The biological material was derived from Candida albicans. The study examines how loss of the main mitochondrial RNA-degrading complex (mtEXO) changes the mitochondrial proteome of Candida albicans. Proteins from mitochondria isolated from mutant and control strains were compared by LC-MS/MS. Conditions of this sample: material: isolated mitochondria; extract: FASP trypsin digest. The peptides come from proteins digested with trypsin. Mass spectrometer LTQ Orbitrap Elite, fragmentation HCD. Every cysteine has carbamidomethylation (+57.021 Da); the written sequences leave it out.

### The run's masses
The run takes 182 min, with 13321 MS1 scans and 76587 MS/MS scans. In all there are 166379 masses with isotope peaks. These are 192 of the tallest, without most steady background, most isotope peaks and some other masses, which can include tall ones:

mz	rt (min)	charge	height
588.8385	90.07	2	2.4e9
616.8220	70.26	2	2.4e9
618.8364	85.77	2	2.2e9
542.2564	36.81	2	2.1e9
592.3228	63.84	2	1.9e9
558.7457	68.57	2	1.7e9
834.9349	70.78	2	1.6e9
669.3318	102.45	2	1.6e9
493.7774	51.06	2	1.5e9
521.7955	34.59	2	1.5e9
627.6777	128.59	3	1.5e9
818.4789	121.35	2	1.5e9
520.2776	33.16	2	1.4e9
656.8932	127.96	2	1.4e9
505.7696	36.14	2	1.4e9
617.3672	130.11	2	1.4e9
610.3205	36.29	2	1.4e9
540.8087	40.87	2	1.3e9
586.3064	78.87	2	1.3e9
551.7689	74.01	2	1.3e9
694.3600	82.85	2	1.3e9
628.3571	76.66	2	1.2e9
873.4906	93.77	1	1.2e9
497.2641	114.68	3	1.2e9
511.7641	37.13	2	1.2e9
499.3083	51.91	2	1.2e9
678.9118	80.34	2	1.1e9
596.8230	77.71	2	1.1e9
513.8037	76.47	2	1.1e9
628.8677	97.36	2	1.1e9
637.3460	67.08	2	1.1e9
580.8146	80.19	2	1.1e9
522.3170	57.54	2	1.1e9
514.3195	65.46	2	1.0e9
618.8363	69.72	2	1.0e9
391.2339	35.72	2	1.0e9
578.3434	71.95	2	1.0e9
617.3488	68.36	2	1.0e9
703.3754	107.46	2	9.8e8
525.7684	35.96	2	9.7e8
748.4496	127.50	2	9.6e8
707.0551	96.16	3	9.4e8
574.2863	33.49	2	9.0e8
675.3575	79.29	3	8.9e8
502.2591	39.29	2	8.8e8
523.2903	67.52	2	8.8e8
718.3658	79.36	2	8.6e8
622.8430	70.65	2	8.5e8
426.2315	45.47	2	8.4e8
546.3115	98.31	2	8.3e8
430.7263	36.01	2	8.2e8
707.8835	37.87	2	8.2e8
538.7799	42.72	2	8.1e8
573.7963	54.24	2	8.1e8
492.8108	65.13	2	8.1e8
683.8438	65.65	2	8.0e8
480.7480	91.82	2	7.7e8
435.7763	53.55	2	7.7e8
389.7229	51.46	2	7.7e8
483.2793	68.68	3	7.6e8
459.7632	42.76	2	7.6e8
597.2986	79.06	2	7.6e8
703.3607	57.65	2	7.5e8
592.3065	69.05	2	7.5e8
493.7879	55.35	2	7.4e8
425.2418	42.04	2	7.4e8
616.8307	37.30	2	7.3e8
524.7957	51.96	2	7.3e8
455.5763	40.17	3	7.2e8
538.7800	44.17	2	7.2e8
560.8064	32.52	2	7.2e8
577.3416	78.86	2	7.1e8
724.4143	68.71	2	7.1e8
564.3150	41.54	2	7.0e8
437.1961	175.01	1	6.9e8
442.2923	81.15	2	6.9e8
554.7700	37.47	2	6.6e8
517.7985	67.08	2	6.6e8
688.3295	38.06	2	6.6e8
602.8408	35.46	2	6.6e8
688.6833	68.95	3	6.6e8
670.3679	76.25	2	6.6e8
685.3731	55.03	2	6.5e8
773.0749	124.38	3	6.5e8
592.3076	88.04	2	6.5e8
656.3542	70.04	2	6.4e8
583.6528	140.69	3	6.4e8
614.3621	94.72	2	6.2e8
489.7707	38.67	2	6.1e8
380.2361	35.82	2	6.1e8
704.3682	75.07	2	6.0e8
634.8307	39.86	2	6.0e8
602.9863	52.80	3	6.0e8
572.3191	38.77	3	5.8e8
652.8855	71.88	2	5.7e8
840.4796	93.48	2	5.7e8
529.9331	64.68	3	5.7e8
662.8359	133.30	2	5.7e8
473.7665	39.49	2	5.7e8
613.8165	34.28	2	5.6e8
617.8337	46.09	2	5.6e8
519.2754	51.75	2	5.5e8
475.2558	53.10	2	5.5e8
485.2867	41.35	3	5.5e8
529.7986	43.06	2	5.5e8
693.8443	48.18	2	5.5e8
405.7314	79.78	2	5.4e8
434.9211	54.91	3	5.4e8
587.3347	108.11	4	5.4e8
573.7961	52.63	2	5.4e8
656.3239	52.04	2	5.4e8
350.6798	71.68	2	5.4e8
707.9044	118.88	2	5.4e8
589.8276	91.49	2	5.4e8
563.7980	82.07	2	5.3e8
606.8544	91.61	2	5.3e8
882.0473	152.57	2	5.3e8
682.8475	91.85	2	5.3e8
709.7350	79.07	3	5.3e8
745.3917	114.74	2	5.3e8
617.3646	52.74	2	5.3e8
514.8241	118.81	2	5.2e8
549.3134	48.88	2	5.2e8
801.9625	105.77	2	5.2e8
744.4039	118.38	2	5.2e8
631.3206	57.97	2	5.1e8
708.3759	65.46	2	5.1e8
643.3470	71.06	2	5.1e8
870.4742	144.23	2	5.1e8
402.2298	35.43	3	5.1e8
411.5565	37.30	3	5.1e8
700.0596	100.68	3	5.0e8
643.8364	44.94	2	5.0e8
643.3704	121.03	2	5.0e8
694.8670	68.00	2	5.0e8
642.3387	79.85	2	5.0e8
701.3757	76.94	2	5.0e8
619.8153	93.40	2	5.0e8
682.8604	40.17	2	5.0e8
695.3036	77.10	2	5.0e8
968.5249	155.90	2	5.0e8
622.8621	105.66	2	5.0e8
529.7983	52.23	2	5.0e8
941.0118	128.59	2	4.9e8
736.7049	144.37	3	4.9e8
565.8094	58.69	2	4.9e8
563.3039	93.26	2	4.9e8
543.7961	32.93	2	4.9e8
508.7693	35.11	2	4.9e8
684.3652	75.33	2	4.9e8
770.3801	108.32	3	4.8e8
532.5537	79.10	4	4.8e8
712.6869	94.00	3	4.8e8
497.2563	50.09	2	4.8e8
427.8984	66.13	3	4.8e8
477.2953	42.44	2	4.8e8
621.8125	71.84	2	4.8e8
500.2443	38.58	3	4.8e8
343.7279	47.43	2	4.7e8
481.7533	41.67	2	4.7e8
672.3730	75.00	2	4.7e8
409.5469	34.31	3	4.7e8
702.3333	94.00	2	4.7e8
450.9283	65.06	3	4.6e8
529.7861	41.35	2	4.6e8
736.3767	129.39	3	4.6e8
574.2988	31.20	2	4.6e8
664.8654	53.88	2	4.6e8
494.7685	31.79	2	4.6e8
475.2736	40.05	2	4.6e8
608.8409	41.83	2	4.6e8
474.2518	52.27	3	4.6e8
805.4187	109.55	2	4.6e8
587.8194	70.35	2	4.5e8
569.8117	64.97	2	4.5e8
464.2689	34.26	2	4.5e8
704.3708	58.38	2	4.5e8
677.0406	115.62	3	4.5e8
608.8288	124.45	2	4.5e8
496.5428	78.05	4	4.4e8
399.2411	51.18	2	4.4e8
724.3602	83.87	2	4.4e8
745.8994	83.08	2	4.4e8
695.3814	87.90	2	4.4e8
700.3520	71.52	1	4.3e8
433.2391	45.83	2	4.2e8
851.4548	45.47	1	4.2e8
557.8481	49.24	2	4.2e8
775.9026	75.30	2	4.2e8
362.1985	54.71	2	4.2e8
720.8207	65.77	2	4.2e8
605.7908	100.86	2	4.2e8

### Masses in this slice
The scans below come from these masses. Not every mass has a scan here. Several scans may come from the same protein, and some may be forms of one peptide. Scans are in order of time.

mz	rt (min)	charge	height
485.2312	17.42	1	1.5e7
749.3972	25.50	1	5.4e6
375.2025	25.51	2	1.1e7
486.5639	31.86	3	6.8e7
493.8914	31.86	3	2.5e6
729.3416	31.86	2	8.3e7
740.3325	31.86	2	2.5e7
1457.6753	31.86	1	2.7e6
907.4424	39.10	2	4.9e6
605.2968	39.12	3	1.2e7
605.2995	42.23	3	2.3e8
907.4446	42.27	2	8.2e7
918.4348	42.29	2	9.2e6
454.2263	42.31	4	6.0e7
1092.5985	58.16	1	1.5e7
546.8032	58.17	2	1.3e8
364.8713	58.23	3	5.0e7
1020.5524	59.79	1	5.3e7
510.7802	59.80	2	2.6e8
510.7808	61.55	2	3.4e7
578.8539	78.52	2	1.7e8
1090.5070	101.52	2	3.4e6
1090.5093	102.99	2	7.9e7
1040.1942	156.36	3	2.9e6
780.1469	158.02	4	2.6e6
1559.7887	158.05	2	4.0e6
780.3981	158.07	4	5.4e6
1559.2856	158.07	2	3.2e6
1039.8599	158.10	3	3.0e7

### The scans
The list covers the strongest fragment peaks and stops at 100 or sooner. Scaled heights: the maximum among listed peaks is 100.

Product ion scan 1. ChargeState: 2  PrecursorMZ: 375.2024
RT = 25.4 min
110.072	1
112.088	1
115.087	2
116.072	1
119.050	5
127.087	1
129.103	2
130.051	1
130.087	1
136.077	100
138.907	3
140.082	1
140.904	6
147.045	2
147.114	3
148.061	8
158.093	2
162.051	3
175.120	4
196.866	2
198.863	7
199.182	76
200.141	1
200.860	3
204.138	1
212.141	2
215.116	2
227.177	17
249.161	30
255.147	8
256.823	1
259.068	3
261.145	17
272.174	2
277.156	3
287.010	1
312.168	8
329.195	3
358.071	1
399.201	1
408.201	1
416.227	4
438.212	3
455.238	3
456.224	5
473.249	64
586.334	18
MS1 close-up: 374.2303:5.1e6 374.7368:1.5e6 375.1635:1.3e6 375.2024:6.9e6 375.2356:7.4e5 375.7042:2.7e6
Best hit: YLGSGPR (confidence 99%)
Fragment ions: 175.120 = y(1) | 272.174 = y(2) | 329.195 = y(3) | 416.227 = y(4) | 473.249 = y(5) | 586.334 = y(6) | 277.156 = b(2) | 158.093 = y(1)-NH3 | 255.147 = y(2)-NH3 | 312.168 = y(3)-NH3 | 399.201 = y(4)-NH3 | 455.238 = y(5)-H2O | 456.224 = y(5)-NH3 | 249.161 = a(2) | 112.088 = R-NH3 immonium | 136.077 = Y immonium

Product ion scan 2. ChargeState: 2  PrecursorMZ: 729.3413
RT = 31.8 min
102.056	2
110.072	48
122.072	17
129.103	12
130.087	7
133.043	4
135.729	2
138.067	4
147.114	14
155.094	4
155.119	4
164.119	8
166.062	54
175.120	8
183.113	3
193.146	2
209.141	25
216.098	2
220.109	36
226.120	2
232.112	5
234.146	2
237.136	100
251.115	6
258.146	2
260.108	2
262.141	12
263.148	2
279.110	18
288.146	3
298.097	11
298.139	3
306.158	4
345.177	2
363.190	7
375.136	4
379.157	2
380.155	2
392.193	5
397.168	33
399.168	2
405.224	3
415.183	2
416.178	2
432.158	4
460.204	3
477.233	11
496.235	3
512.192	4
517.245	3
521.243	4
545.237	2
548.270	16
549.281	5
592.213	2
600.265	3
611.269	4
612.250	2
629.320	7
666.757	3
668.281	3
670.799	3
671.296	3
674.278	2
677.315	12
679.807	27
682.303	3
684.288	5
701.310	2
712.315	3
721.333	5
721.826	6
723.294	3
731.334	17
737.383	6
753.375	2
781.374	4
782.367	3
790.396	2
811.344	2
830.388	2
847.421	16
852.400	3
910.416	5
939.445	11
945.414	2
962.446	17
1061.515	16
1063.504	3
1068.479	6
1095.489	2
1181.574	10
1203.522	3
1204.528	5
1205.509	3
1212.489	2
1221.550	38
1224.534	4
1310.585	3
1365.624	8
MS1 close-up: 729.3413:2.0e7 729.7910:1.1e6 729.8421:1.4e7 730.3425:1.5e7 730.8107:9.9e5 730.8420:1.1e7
Best hit: VHCVDGIEANTDK (confidence 99%)
Fragment ions: 147.114 = y(1) | 262.141 = y(2) | 363.190 = y(3) | 477.233 = y(4) | 548.270 = y(5) | 677.315 = y(6) | 790.396 = y(7) | 847.421 = y(8) | 962.446 = y(9) | 1061.515 = y(10) | 1221.550 = y(11) | 679.807 = y(12)++ | 237.136 = b(2) | 397.168 = b(3) | 496.235 = b(4) | 611.269 = b(5) | 668.281 = b(6) | 781.374 = b(7) | 910.416 = b(8) | 1095.489 = b(10) | 129.103 = y(1)-H2O | 130.087 = y(1)-NH3 | 345.177 = y(3)-H2O | 460.204 = y(4)-NH3 | 830.388 = y(8)-NH3 | 945.414 = y(9)-NH3 | 1204.528 = y(11)-NH3 | 670.799 = y(12)-H2O++ | 671.296 = y(12)-NH3++ | 379.157 = b(3)-H2O | 209.141 = a(2) | 753.375 = a(7) | 216.098 = internal-NT | 232.112 = internal-CV-CO | 260.108 = internal-CV | 298.097 = internal-HC | 375.136 = internal-CVD | 415.183 = internal-DGIE | 416.178 = internal-EANT | 432.158 = internal-CVDG | 512.192 = internal-HCVD | 102.056 = E immonium | 110.072 = H immonium | 133.043 = C(cam) immonium

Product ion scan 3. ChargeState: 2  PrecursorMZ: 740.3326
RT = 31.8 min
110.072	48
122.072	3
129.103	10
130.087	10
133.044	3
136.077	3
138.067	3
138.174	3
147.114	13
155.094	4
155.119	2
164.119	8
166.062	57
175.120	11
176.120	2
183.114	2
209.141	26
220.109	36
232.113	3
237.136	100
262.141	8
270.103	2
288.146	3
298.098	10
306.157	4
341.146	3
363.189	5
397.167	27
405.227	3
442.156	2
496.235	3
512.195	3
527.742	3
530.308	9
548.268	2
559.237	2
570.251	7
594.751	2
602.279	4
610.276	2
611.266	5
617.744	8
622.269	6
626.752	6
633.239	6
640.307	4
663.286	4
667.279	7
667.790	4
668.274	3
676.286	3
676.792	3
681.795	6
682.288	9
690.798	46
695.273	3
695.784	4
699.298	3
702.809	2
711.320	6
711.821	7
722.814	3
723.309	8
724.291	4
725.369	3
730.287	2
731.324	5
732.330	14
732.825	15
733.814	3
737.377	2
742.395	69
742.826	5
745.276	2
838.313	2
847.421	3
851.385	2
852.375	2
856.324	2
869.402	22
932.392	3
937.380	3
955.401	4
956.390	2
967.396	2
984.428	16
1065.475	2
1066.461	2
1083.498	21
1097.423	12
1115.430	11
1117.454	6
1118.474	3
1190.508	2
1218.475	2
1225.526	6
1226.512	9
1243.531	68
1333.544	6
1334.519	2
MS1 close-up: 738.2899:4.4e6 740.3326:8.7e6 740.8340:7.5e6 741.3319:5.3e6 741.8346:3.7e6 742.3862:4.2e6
Compared with scan 2, this peptide measures about 21.98 Da heavier. The peaks in common include scan 2's b(2), b(3), b(4), b(5), y(1), y(2), y(3) and y(5). Shifted by that mass: scan 2's b(8) to 932.392, y(6) to 699.298, y(8) to 869.402, y(9) to 984.428, y(10) to 1083.498.
Best hit: VHCVDGIEANTDK and a sodium ion in place of a proton (+21.982 Da), position not fixed by the fragments (confidence 90%)
Fragment ions: 147.114 = y(1) | 262.141 = y(2) | 363.189 = y(3) | 548.268 = y(5) | 699.298 = y(6) | 869.402 = y(8) | 984.428 = y(9) | 1083.498 = y(10) | 1243.531 = y(11) | 622.269 = y(11)++ | 690.798 = y(12)++ | 237.136 = b(2) | 397.167 = b(3) | 496.235 = b(4) | 611.266 = b(5) | 932.392 = b(8) | 559.237 = b(10)++ | 1333.544 = b(12) | 667.279 = b(12)++ | 129.103 = y(1)-H2O | 130.087 = y(1)-NH3 | 341.146 = y(6)-H2O++ | 851.385 = y(8)-H2O | 852.375 = y(8)-NH3 | 967.396 = y(9)-NH3 | 1225.526 = y(11)-H2O | 1226.512 = y(11)-NH3 | 681.795 = y(12)-H2O++ | 682.288 = y(12)-NH3++ | 209.141 = a(2) | 731.324 = p-H2O++ | 270.103 = internal-HC-CO | 298.098 = internal-HC | 512.195 = internal-HCVD | 110.072 = H immonium | 133.044 = C(cam) immonium

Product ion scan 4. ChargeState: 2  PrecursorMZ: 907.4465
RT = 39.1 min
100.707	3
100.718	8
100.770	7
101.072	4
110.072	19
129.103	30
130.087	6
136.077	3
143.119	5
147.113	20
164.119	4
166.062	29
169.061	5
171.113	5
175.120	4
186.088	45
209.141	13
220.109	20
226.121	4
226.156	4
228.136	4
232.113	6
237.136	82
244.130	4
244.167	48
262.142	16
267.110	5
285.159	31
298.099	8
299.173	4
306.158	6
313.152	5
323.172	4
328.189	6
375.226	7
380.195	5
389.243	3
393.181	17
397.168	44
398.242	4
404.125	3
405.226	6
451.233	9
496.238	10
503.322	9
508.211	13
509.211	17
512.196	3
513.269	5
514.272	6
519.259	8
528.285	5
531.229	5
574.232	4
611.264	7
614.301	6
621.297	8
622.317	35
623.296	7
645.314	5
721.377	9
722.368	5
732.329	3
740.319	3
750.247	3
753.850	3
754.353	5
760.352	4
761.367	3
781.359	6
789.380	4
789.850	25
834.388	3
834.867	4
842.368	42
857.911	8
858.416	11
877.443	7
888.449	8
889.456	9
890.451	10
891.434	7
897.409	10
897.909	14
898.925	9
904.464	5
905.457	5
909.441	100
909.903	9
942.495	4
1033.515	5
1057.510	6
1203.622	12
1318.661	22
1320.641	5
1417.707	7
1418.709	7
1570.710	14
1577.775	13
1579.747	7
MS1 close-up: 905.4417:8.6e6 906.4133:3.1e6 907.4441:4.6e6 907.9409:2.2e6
Against scan 2, the neutral mass is about 356.21 Da heavier. Shared peaks include scan 2's b(2), b(3), b(4), b(5), b(7), y(1) and y(2). Shifted by that mass: that scan's y(5) to 904.464 (y(8) here), y(6) to 1033.515 (y(9) here), y(8) to 1203.622 (y(11) here), y(9) to 1318.661 (y(12) here), y(10) to 1417.707 (y(13) here).
Best hit: VHCVDGIEANTDKIDK (confidence 99%)
Fragment ions: 147.113 = y(1) | 262.142 = y(2) | 375.226 = y(3) | 503.322 = y(4) | 904.464 = y(8) | 1033.515 = y(9) | 1203.622 = y(11) | 1318.661 = y(12) | 1417.707 = y(13) | 1577.775 = y(14) | 789.380 = y(14)++ | 857.911 = y(15)++ | 237.136 = b(2) | 397.168 = b(3) | 496.238 = b(4) | 611.264 = b(5) | 781.359 = b(7) | 834.388 = b(15)++ | 129.103 = y(1)-H2O | 130.087 = y(1)-NH3 | 244.130 = y(2)-H2O | 209.141 = a(2) | 898.925 = p-NH3++ | 512.196 = internal-HCVD | 110.072 = H immonium | 858.416 = y(15)++ isotope | 1418.709 = y(13) isotope

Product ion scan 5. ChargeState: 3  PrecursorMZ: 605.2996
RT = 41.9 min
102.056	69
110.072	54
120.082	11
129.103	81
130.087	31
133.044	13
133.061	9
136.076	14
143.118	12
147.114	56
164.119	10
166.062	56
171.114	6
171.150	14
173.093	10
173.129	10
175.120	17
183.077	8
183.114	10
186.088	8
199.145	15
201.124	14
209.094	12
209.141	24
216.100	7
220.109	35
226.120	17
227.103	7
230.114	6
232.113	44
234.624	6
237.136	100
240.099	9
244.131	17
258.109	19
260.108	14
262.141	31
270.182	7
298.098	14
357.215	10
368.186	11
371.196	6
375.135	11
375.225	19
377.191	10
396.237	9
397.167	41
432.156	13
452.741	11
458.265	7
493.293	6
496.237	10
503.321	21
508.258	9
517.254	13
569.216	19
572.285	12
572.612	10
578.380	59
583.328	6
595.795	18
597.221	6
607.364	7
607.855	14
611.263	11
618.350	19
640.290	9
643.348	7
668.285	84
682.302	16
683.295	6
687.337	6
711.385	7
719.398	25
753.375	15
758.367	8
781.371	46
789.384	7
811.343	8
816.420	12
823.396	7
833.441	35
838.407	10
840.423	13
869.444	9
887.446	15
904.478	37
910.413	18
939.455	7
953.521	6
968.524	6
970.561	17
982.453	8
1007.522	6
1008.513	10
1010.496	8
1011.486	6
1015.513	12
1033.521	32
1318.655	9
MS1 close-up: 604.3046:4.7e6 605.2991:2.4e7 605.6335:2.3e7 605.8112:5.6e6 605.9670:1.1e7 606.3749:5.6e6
The same neutral mass as scan 4, at another charge, but 3 min later. Shared peaks include that scan's y(1), y(2), y(3), y(4), y(8), y(9), y(12) and y(14)++.
Best hit: VHCVDGIEANTDKIDK (confidence 99%)
Fragment ions: 147.114 = y(1) | 262.141 = y(2) | 375.225 = y(3) | 503.321 = y(4) | 618.350 = y(5) | 719.398 = y(6) | 833.441 = y(7) | 904.478 = y(8) | 452.741 = y(8)++ | 1033.521 = y(9) | 1318.655 = y(12) | 789.384 = y(14)++ | 237.136 = b(2) | 397.167 = b(3) | 496.237 = b(4) | 611.263 = b(5) | 668.285 = b(6) | 781.371 = b(7) | 910.413 = b(8) | 129.103 = y(1)-H2O | 130.087 = y(1)-NH3 | 244.131 = y(2)-H2O | 357.215 = y(3)-H2O | 816.420 = y(7)-NH3 | 887.446 = y(8)-NH3 | 1015.513 = y(9)-H2O | 508.258 = y(9)-H2O++ | 209.141 = a(2) | 640.290 = a(6) | 753.375 = a(7) | 143.118 = internal-GI-CO | 171.114 = internal-GI | 186.088 = internal-AN | 216.100 = internal-NT | 232.113 = internal-CV-CO | 260.108 = internal-CV | 298.098 = internal-HC | 371.196 = internal-GIEA | 375.135 = internal-CVD | 432.156 = internal-CVDG | 458.265 = internal-TDKI | 102.056 = E immonium | 110.072 = H immonium | 133.044 = C(cam) immonium

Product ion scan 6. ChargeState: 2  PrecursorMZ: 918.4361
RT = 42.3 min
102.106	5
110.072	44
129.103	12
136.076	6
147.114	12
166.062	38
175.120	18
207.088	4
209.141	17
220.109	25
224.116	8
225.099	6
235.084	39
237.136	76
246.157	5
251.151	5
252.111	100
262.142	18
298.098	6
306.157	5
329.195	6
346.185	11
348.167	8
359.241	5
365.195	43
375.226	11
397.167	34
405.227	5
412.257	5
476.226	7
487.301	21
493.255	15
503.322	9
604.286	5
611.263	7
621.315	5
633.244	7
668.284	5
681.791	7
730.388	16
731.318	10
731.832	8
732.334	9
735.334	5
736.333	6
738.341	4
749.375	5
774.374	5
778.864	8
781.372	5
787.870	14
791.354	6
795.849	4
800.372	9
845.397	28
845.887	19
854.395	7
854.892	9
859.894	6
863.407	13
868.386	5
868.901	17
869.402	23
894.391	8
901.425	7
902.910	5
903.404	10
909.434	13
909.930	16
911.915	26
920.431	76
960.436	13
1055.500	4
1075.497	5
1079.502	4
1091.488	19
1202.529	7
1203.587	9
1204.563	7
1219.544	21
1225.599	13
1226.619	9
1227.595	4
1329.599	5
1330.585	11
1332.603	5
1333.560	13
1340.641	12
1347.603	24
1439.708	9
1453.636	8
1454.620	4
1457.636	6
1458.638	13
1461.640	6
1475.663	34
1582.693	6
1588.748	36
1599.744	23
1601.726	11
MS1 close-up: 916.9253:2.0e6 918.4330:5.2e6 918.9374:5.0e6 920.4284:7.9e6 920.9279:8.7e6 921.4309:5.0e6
Compared with scan 4, this peptide measures about 21.98 Da heavier. Recurring here: scan 4's b(2), b(3), b(5), b(7), y(1), y(2), y(3) and y(4). Moved by the same mass: that scan's y(9) to 1055.500, y(11) to 1225.599, y(12) to 1340.641, y(13) to 1439.708, y(14) to 1599.744.
Best hit: VHCVDGIEANTDKIDK plus a sodium ion in place of a proton (+21.982 Da), site not determined (confidence 90%)
Fragment ions: 147.114 = y(1) | 262.142 = y(2) | 375.226 = y(3) | 503.322 = y(4) | 1055.500 = y(9) | 1225.599 = y(11) | 1340.641 = y(12) | 1439.708 = y(13) | 1599.744 = y(14) | 800.372 = y(14)++ | 868.901 = y(15)++ | 237.136 = b(2) | 397.167 = b(3) | 611.263 = b(5) | 668.284 = b(6) | 781.372 = b(7) | 1333.560 = b(12) | 1461.640 = b(13) | 731.318 = b(13)++ | 787.870 = b(14)++ | 129.103 = y(1)-H2O | 1582.693 = y(14)-NH3 | 859.894 = y(15)-H2O++ | 778.864 = b(14)-H2O++ | 209.141 = a(2) | 909.434 = p-H2O++ | 909.930 = p-NH3++ | 110.072 = H immonium | 869.402 = y(15)++ isotope

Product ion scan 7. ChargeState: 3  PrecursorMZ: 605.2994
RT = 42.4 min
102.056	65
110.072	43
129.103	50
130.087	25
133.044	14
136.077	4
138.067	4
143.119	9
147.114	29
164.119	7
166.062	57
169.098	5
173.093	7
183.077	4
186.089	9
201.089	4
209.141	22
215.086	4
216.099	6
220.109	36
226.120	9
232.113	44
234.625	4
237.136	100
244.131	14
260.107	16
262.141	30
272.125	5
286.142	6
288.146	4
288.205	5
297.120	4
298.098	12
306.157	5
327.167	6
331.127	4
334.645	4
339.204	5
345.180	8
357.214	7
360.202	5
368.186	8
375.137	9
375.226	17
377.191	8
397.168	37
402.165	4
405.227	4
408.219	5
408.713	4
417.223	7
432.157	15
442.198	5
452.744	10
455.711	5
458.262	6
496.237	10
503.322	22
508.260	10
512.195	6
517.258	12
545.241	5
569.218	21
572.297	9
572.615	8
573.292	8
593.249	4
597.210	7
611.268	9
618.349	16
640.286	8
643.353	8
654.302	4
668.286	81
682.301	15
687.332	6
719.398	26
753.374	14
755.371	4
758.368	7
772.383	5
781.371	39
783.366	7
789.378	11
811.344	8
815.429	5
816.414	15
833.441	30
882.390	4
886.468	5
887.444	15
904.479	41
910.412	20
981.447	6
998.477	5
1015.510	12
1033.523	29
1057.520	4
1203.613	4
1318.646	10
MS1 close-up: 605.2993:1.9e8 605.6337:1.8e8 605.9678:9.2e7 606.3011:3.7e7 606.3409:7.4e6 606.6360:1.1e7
The same precursor as scan 5. Recurring here: that scan's y(5), y(6), y(7), y(8), y(8)++, y(9), y(12) and y(14)++.
Best hit: VHCVDGIEANTDKIDK (confidence 99%)
Fragment ions: 147.114 = y(1) | 262.141 = y(2) | 375.226 = y(3) | 503.322 = y(4) | 618.349 = y(5) | 719.398 = y(6) | 360.202 = y(6)++ | 833.441 = y(7) | 417.223 = y(7)++ | 904.479 = y(8) | 452.744 = y(8)++ | 1033.523 = y(9) | 1318.646 = y(12) | 789.378 = y(14)++ | 237.136 = b(2) | 397.168 = b(3) | 496.237 = b(4) | 611.268 = b(5) | 668.286 = b(6) | 334.645 = b(6)++ | 781.371 = b(7) | 910.412 = b(8) | 455.711 = b(8)++ | 981.447 = b(9) | 129.103 = y(1)-H2O | 130.087 = y(1)-NH3 | 244.131 = y(2)-H2O | 357.214 = y(3)-H2O | 815.429 = y(7)-H2O | 816.414 = y(7)-NH3 | 408.219 = y(7)-H2O++ | 408.713 = y(7)-NH3++ | 886.468 = y(8)-H2O | 887.444 = y(8)-NH3 | 1015.510 = y(9)-H2O | 508.260 = y(9)-H2O++ | 593.249 = b(5)-H2O | 209.141 = a(2) | 753.374 = a(7) | 173.093 = internal-EA-CO | 183.077 = internal-EA-H2O | 186.089 = internal-AN | 201.089 = internal-EA | 216.099 = internal-NT | 232.113 = internal-CV-CO | 260.107 = internal-CV | 272.125 = internal-VDG | 286.142 = internal-DGI | 298.098 = internal-HC | 327.167 = internal-TDK-H2O | 331.127 = internal-NTD | 345.180 = internal-TDK | 375.137 = internal-CVD | 402.165 = internal-ANTD | 432.157 = internal-CVDG | 458.262 = internal-TDKI | 512.195 = internal-HCVD | 102.056 = E immonium | 110.072 = H immonium | 133.044 = C(cam) immonium

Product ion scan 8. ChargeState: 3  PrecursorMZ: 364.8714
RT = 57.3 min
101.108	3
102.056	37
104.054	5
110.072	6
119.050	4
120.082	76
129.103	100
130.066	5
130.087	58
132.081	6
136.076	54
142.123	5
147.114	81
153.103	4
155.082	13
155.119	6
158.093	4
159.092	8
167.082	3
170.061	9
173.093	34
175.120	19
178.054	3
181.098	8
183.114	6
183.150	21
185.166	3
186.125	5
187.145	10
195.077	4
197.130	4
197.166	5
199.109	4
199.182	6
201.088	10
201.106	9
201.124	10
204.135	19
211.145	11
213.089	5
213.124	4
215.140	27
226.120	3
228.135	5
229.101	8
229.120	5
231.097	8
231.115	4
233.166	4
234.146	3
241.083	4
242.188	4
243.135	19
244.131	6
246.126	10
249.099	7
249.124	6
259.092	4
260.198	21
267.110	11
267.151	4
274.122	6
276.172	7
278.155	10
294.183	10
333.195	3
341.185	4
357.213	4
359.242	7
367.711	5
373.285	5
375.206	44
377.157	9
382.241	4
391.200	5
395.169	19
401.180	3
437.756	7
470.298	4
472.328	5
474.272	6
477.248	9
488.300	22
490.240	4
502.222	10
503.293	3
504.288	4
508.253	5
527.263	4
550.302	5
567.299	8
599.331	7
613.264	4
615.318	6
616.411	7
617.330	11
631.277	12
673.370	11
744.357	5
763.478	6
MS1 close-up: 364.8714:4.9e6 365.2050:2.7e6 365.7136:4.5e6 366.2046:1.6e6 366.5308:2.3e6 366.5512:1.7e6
Best hit: AEEFKDIIK (confidence 99%)
Fragment ions: 147.114 = y(1) | 260.198 = y(2) | 373.285 = y(3) | 187.145 = y(3)++ | 616.411 = y(5) | 763.478 = y(6) | 382.241 = y(6)++ | 201.088 = b(2) | 129.103 = y(1)-H2O | 130.087 = y(1)-NH3 | 242.188 = y(2)-H2O | 470.298 = y(4)-H2O | 437.756 = y(7)-H2O++ | 173.093 = a(2) | 357.213 = internal-KDI | 391.200 = internal-FKD | 504.288 = internal-FKDI | 101.108 = K immonium | 102.056 = E immonium | 120.082 = F immonium

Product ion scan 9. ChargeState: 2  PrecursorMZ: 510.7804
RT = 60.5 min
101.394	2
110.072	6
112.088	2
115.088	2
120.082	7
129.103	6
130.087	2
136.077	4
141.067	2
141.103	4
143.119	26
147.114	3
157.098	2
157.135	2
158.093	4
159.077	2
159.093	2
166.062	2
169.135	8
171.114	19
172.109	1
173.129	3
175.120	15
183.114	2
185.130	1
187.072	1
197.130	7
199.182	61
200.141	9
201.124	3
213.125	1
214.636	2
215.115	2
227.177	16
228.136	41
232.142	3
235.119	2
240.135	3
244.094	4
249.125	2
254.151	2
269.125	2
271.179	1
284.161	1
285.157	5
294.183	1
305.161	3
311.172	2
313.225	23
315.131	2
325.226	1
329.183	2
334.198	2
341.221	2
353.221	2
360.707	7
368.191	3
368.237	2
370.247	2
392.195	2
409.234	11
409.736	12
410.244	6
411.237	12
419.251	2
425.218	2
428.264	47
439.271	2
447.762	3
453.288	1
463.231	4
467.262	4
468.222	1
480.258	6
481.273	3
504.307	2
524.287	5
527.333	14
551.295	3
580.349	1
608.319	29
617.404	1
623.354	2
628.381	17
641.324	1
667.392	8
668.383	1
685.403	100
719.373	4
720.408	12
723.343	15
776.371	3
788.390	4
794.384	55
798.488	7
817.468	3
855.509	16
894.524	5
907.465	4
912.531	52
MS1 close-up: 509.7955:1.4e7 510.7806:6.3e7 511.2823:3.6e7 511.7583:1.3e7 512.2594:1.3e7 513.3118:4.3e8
Best hit: LIADGAASFR (confidence 99%)
Fragment ions: 175.120 = y(1) | 480.258 = y(4) | 551.295 = y(5) | 608.319 = y(6) | 723.343 = y(7) | 794.384 = y(8) | 907.465 = y(9) | 227.177 = b(2) | 158.093 = y(1)-NH3 | 305.161 = y(2)-NH3 | 392.195 = y(3)-NH3 | 463.231 = y(4)-NH3 | 776.371 = y(8)-H2O | 199.182 = a(2) | 244.094 = internal-ADG | 315.131 = internal-ADGA | 112.088 = R-NH3 immonium | 120.082 = F immonium

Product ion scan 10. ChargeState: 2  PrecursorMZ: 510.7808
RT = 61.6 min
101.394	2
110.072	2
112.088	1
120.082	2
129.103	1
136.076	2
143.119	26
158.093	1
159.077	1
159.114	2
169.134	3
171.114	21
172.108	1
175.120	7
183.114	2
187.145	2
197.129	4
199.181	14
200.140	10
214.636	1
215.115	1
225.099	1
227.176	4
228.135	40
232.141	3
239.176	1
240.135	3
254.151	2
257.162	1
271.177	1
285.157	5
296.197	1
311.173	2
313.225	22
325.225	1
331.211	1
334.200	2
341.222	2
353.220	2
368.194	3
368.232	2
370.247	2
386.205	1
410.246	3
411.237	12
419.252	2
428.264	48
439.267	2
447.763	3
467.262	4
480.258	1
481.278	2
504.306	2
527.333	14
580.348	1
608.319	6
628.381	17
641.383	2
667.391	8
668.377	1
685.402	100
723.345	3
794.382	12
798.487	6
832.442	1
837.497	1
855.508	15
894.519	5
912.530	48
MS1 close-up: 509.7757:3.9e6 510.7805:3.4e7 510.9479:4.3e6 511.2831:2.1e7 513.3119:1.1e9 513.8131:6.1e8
Same precursor as scan 9. Recurring here: scan 9's b(2), y(1), y(4), y(6), y(7) and y(8).
Best hit: LIADGAASFR (confidence 90%)
Fragment ions: 175.120 = y(1) | 480.258 = y(4) | 608.319 = y(6) | 723.345 = y(7) | 794.382 = y(8) | 227.176 = b(2) | 158.093 = y(1)-NH3 | 199.181 = a(2) | 112.088 = R-NH3 immonium | 120.082 = F immonium

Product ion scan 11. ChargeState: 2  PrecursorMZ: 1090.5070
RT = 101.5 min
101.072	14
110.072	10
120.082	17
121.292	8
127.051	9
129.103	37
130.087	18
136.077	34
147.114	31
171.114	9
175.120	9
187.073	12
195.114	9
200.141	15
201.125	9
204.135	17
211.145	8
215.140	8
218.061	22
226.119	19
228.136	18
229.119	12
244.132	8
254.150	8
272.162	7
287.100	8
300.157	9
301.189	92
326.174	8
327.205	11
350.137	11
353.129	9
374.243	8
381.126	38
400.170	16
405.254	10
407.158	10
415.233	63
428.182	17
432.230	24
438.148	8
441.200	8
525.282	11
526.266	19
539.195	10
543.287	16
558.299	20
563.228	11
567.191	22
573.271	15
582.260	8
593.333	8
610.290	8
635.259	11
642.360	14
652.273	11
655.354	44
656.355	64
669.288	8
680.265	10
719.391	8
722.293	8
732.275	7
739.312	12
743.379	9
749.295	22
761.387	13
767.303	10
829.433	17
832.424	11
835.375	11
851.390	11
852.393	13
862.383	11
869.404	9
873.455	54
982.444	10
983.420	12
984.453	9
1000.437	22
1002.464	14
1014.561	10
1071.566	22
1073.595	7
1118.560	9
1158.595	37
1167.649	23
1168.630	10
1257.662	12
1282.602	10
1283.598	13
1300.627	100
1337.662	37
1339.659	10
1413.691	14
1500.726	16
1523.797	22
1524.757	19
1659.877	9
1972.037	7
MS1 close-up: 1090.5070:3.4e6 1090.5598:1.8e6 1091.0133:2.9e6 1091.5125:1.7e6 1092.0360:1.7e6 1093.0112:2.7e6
Best hit: CGYGELSLPSNEPGSSIMPGK (confidence 99%)
Fragment ions: 147.114 = y(1) | 204.135 = y(2) | 301.189 = y(3) | 432.230 = y(4) | 873.455 = y(9) | 1300.627 = y(13) | 218.061 = b(2) | 381.126 = b(3) | 438.148 = b(4) | 567.191 = b(5) | 767.303 = b(7) | 129.103 = y(1)-H2O | 130.087 = y(1)-NH3 | 1282.602 = y(13)-H2O | 1283.598 = y(13)-NH3 | 749.295 = b(7)-H2O | 862.383 = b(8)-H2O | 353.129 = a(3) | 539.195 = a(5) | 739.312 = a(7) | 300.157 = internal-GEL | 350.137 = internal-YGE | 407.158 = internal-GYGE | 428.182 = internal-PSNE | 573.271 = internal-PGSSIM | 136.077 = Y immonium

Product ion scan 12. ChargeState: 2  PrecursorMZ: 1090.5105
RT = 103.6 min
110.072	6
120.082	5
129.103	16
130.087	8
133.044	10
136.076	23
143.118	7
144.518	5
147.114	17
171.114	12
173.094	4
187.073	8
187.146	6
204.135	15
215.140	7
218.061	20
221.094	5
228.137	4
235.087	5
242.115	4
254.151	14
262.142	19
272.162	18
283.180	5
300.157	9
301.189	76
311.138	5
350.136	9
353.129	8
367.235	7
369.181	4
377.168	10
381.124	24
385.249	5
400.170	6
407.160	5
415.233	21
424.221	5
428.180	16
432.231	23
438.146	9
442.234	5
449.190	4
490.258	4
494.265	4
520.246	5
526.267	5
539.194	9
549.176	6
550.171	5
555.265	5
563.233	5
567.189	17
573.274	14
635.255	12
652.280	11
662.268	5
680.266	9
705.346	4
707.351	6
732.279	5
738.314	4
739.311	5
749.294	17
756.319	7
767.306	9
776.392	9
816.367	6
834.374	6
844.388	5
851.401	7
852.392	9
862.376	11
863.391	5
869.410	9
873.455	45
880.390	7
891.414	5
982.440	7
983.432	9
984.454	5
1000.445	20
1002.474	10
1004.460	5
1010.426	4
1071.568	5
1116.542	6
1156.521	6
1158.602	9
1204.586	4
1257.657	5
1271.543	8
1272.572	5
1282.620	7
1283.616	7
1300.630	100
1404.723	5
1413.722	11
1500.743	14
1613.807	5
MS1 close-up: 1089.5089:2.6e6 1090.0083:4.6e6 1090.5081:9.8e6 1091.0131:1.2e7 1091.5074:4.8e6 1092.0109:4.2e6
The same precursor as scan 11, but 2 min later. Recurring here: scan 11's b(5), b(7), y(1), y(2), y(3), y(4), y(9) and y(13).
Best hit: CGYGELSLPSNEPGSSIMPGK (confidence 99%)
Fragment ions: 147.114 = y(1) | 204.135 = y(2) | 301.189 = y(3) | 432.231 = y(4) | 776.392 = y(8) | 873.455 = y(9) | 1116.542 = y(11) | 1300.630 = y(13) | 1413.722 = y(14) | 707.351 = y(14)++ | 1500.743 = y(15) | 218.061 = b(2) | 381.124 = b(3) | 438.146 = b(4) | 567.189 = b(5) | 680.266 = b(6) | 767.306 = b(7) | 880.390 = b(8) | 129.103 = y(1)-H2O | 130.087 = y(1)-NH3 | 283.180 = y(3)-H2O | 1282.620 = y(13)-H2O | 549.176 = b(5)-H2O | 662.268 = b(6)-H2O | 749.294 = b(7)-H2O | 862.376 = b(8)-H2O | 133.044 = a(1) | 353.129 = a(3) | 539.194 = a(5) | 652.280 = a(6) | 739.311 = a(7) | 852.392 = a(8) | 187.073 = internal-GE | 221.094 = internal-GY | 242.115 = internal-PGS | 300.157 = internal-GEL | 350.136 = internal-YGE | 407.160 = internal-GYGE | 428.180 = internal-PSNE | 442.234 = internal-PGSSI | 573.274 = internal-PGSSIM | 136.076 = Y immonium | 1283.616 = y(13)-H2O isotope

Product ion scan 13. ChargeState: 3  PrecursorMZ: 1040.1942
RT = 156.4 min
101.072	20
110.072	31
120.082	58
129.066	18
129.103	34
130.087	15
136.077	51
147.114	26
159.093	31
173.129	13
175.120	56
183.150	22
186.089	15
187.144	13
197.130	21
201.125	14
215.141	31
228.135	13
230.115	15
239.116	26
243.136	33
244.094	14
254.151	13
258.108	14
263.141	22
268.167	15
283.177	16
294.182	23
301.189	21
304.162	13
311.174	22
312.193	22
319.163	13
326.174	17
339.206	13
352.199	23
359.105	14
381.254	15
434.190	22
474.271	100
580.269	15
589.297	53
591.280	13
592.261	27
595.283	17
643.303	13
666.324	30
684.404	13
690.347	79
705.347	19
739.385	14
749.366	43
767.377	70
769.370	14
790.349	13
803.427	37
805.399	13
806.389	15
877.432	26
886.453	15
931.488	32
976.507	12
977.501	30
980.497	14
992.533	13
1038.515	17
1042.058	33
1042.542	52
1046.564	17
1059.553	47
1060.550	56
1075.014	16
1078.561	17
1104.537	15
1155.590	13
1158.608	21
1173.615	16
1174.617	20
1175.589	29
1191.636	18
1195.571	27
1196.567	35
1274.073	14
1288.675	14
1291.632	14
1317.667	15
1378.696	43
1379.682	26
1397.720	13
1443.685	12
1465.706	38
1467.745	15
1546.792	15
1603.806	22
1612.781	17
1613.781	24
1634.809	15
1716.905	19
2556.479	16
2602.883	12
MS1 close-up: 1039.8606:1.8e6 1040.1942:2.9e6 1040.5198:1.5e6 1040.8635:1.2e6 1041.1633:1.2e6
Best hit: THLQDATPLTLGQEFSGYVQQLTN(deam)GIER isolated at M+1 (confidence 90%)
Fragment ions: 175.120 = y(1) | 304.162 = y(2) | 474.271 = y(4) | 589.297 = y(5) | 690.347 = y(6) | 803.427 = y(7) | 931.488 = y(8) | 1059.553 = y(9) | 1158.608 = y(10) | 1378.696 = y(12) | 1465.706 = y(13) | 1612.781 = y(14) | 239.116 = b(2) | 352.199 = b(3) | 595.283 = b(5) | 666.324 = b(6) | 767.377 = b(7) | 977.501 = b(9) | 1078.561 = b(10) | 1191.636 = b(11) | 749.366 = b(7)-H2O | 1060.550 = b(10)-H2O | 1173.615 = b(11)-H2O | 1174.617 = b(11)-NH3 | 1634.809 = b(15)-H2O | 186.089 = internal-GQ | 187.144 = internal-LT-CO | 197.130 = internal-LT-H2O | 215.141 = internal-LT | 228.135 = internal-VQ | 230.115 = internal-QE-CO | 243.136 = internal-IE | 244.094 = internal-QD | 258.108 = internal-QE | 263.141 = internal-YV | 294.182 = internal-TPL-H2O | 312.193 = internal-TPL | 101.072 = Q immonium | 110.072 = H immonium | 120.082 = F immonium | 136.077 = Y immonium | 1613.781 = y(14) isotope

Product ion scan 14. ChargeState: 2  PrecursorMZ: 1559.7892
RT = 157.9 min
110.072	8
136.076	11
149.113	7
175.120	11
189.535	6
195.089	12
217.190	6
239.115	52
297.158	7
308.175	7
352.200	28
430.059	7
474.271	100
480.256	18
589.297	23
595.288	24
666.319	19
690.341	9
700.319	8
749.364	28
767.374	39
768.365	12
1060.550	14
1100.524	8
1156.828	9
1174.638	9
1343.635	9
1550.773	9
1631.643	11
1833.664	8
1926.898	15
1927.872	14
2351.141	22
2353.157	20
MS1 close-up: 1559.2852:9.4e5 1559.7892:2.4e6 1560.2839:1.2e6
Best hit: THLQDATPLTLGQEFSGYVQQLTN(deam)GIER isolated at M+1 (confidence 90%)
Fragment ions: 175.120 = y(1) | 474.271 = y(4) | 589.297 = y(5) | 690.341 = y(6) | 239.115 = b(2) | 352.200 = b(3) | 480.256 = b(4) | 595.288 = b(5) | 666.319 = b(6) | 767.374 = b(7) | 749.364 = b(7)-H2O | 1060.550 = b(10)-H2O | 1550.773 = p-NH3++ | 110.072 = H immonium | 136.076 = Y immonium

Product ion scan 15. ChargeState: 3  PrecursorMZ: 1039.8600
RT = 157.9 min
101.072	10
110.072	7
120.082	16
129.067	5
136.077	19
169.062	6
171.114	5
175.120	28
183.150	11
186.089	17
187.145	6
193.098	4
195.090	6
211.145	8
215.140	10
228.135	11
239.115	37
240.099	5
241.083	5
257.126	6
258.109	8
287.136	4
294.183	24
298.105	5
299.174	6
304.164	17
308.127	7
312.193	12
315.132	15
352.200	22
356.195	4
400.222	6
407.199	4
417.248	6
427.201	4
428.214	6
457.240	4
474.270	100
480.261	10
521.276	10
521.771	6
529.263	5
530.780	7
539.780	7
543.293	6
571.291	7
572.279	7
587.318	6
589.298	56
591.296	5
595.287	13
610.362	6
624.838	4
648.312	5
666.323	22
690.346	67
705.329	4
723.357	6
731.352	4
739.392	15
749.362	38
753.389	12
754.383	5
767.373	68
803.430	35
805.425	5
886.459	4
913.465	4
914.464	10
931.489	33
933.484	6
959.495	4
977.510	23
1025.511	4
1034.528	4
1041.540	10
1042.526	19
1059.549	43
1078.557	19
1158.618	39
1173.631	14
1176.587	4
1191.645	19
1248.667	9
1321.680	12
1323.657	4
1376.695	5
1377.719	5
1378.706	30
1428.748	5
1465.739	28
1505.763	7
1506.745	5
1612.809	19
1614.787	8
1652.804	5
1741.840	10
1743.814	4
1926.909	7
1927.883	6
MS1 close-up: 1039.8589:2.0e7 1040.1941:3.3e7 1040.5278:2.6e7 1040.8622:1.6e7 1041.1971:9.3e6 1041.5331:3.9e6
Best hit: THLQDATPLTLGQEFSGYVQQLTN(deam)GIER (confidence 99%)
Fragment ions: 175.120 = y(1) | 304.164 = y(2) | 417.248 = y(3) | 474.270 = y(4) | 589.298 = y(5) | 690.346 = y(6) | 803.430 = y(7) | 931.489 = y(8) | 1059.549 = y(9) | 1158.618 = y(10) | 1321.680 = y(11) | 1378.706 = y(12) | 1465.739 = y(13) | 1612.809 = y(14) | 1741.840 = y(15) | 239.115 = b(2) | 352.200 = b(3) | 480.261 = b(4) | 595.287 = b(5) | 666.323 = b(6) | 767.373 = b(7) | 977.510 = b(9) | 1078.557 = b(10) | 539.780 = b(10)++ | 1191.645 = b(11) | 1248.667 = b(12) | 624.838 = b(12)++ | 1505.763 = b(14) | 753.389 = b(14)++ | 287.136 = y(2)-NH3 | 400.222 = y(3)-NH3 | 457.240 = y(4)-NH3 | 571.291 = y(5)-H2O | 914.464 = y(8)-NH3 | 1041.540 = y(9)-H2O | 1042.526 = y(9)-NH3 | 521.276 = y(9)-H2O++ | 648.312 = b(6)-H2O | 749.362 = b(7)-H2O | 959.495 = b(9)-H2O | 530.780 = b(10)-H2O++ | 1173.631 = b(11)-H2O | 587.318 = b(11)-H2O++ | 171.114 = internal-LG | 183.150 = internal-PL-CO | 186.089 = internal-GQ | 187.145 = internal-LT-CO | 211.145 = internal-PL | 215.140 = internal-LT | 228.135 = internal-VQ | 240.099 = internal-QE-H2O | 257.126 = internal-QQ | 258.109 = internal-QE | 294.183 = internal-TPL-H2O | 299.174 = internal-LGQ | 308.127 = internal-SGY | 312.193 = internal-TPL | 315.132 = internal-QDA | 356.195 = internal-VQQ | 428.214 = internal-LQDA | 610.362 = internal-PLTLGQ | 101.072 = Q immonium | 110.072 = H immonium | 120.082 = F immonium | 136.077 = Y immonium

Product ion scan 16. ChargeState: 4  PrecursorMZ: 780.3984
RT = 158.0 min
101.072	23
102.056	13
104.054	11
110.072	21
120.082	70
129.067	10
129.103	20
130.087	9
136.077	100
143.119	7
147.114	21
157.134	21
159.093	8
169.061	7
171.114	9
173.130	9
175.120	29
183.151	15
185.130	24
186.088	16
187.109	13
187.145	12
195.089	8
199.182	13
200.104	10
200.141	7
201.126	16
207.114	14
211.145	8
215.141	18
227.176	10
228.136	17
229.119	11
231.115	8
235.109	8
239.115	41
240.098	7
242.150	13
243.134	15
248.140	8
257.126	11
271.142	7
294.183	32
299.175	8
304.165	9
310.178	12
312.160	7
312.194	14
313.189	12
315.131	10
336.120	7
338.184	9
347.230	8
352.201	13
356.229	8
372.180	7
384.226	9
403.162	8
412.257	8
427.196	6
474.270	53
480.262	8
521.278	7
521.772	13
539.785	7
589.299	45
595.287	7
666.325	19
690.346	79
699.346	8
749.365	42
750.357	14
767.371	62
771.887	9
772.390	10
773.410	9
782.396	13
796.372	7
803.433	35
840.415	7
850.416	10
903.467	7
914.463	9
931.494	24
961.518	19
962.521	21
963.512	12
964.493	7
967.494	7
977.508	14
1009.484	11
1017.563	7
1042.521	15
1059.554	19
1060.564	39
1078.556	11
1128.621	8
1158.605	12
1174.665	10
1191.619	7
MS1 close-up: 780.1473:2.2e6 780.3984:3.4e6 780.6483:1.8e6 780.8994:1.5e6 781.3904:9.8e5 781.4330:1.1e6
Best hit: THLQDATPLTLGQEFSGYVQQLTN(deam)GIER isolated at M+1 (confidence 90%)
Fragment ions: 175.120 = y(1) | 304.165 = y(2) | 474.270 = y(4) | 589.299 = y(5) | 690.346 = y(6) | 803.433 = y(7) | 931.494 = y(8) | 1059.554 = y(9) | 1158.605 = y(10) | 239.115 = b(2) | 352.201 = b(3) | 480.262 = b(4) | 595.287 = b(5) | 666.325 = b(6) | 767.371 = b(7) | 977.508 = b(9) | 1078.556 = b(10) | 539.785 = b(10)++ | 914.463 = y(8)-NH3 | 1042.521 = y(9)-NH3 | 521.278 = y(9)-H2O++ | 521.772 = y(9)-NH3++ | 749.365 = b(7)-H2O | 750.357 = b(7)-NH3 | 1060.564 = b(10)-H2O | 143.119 = internal-LG-CO | 171.114 = internal-LG | 183.151 = internal-PL-CO | 186.088 = internal-GQ | 187.145 = internal-LT-CO | 200.141 = internal-VQ-CO | 207.114 = internal-FS-CO | 211.145 = internal-PL | 215.141 = internal-LT | 228.136 = internal-VQ | 235.109 = internal-FS | 242.150 = internal-LQ | 243.134 = internal-IE | 257.126 = internal-QQ | 294.183 = internal-TPL-H2O | 299.175 = internal-LGQ | 312.194 = internal-TPL | 315.131 = internal-QDA | 101.072 = Q immonium | 102.056 = E immonium | 110.072 = H immonium | 120.082 = F immonium | 136.077 = Y immonium

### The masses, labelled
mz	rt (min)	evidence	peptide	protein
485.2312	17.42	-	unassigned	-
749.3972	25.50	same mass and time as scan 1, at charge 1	YLGSGPR	fumarate hydratase (A0A8H6C4P0)
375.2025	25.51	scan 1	YLGSGPR	fumarate hydratase (A0A8H6C4P0)
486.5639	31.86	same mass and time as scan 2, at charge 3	VHCVDGIEANTDK	fumarate hydratase (A0A8H6C4P0)
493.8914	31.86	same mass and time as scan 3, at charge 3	VHCVDGIEANTDK and a sodium ion in place of a proton (+21.982 Da), position not fixed by the fragments	fumarate hydratase (A0A8H6C4P0)
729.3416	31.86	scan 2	VHCVDGIEANTDK	fumarate hydratase (A0A8H6C4P0)
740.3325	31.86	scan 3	VHCVDGIEANTDK + a sodium ion in place of a proton (+21.982 Da) (site open)	fumarate hydratase (A0A8H6C4P0)
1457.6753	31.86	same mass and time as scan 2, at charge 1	VHCVDGIEANTDK	fumarate hydratase (A0A8H6C4P0)
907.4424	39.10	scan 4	VHCVDGIEANTDKIDK	fumarate hydratase (A0A8H6C4P0)
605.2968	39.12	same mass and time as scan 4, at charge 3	VHCVDGIEANTDKIDK	fumarate hydratase (A0A8H6C4P0)
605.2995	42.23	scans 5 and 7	VHCVDGIEANTDKIDK	fumarate hydratase (A0A8H6C4P0)
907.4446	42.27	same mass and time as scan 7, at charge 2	VHCVDGIEANTDKIDK	fumarate hydratase (A0A8H6C4P0)
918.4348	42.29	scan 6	VHCVDGIEANTDKIDK plus a sodium ion in place of a proton (+21.982 Da), site not determined	fumarate hydratase (A0A8H6C4P0)
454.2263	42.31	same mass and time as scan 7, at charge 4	VHCVDGIEANTDKIDK	fumarate hydratase (A0A8H6C4P0)
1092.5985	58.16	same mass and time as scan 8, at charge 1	AEEFKDIIK	fumarate hydratase (A0A8H6C4P0)
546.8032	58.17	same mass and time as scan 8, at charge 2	AEEFKDIIK	fumarate hydratase (A0A8H6C4P0)
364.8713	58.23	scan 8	AEEFKDIIK	fumarate hydratase (A0A8H6C4P0)
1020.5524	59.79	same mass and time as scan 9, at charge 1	LIADGAASFR	fumarate hydratase (A0A8H6C4P0)
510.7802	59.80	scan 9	LIADGAASFR	fumarate hydratase (A0A8H6C4P0)
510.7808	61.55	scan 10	LIADGAASFR	fumarate hydratase (A0A8H6C4P0)
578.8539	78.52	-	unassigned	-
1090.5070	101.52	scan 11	CGYGELSLPSNEPGSSIMPGK	fumarate hydratase (A0A8H6C4P0)
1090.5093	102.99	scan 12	CGYGELSLPSNEPGSSIMPGK	fumarate hydratase (A0A8H6C4P0)
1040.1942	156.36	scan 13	THLQDATPLTLGQEFSGYVQQLTN(deam)GIER isolated at M+1	fumarate hydratase (A0A8H6C4P0)
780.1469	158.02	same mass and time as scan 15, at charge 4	THLQDATPLTLGQEFSGYVQQLTN(deam)GIER	fumarate hydratase (A0A8H6C4P0)
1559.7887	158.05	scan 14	THLQDATPLTLGQEFSGYVQQLTN(deam)GIER isolated at M+1	fumarate hydratase (A0A8H6C4P0)
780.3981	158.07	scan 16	THLQDATPLTLGQEFSGYVQQLTN(deam)GIER isolated at M+1	fumarate hydratase (A0A8H6C4P0)
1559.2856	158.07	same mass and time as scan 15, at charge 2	THLQDATPLTLGQEFSGYVQQLTN(deam)GIER	fumarate hydratase (A0A8H6C4P0)
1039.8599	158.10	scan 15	THLQDATPLTLGQEFSGYVQQLTN(deam)GIER	fumarate hydratase (A0A8H6C4P0)

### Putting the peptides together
- Scans 1, 2, 3, 4, 5, 6, 7, 8, 9, 10, 11, 12, 13, 14, 15 and 16: 7 peptides of fumarate hydratase (FOB64_001628, A0A8H6C4P0). These scans cover residues 200-208, 212-239, 322-349 and 400-425 of its 489 residues.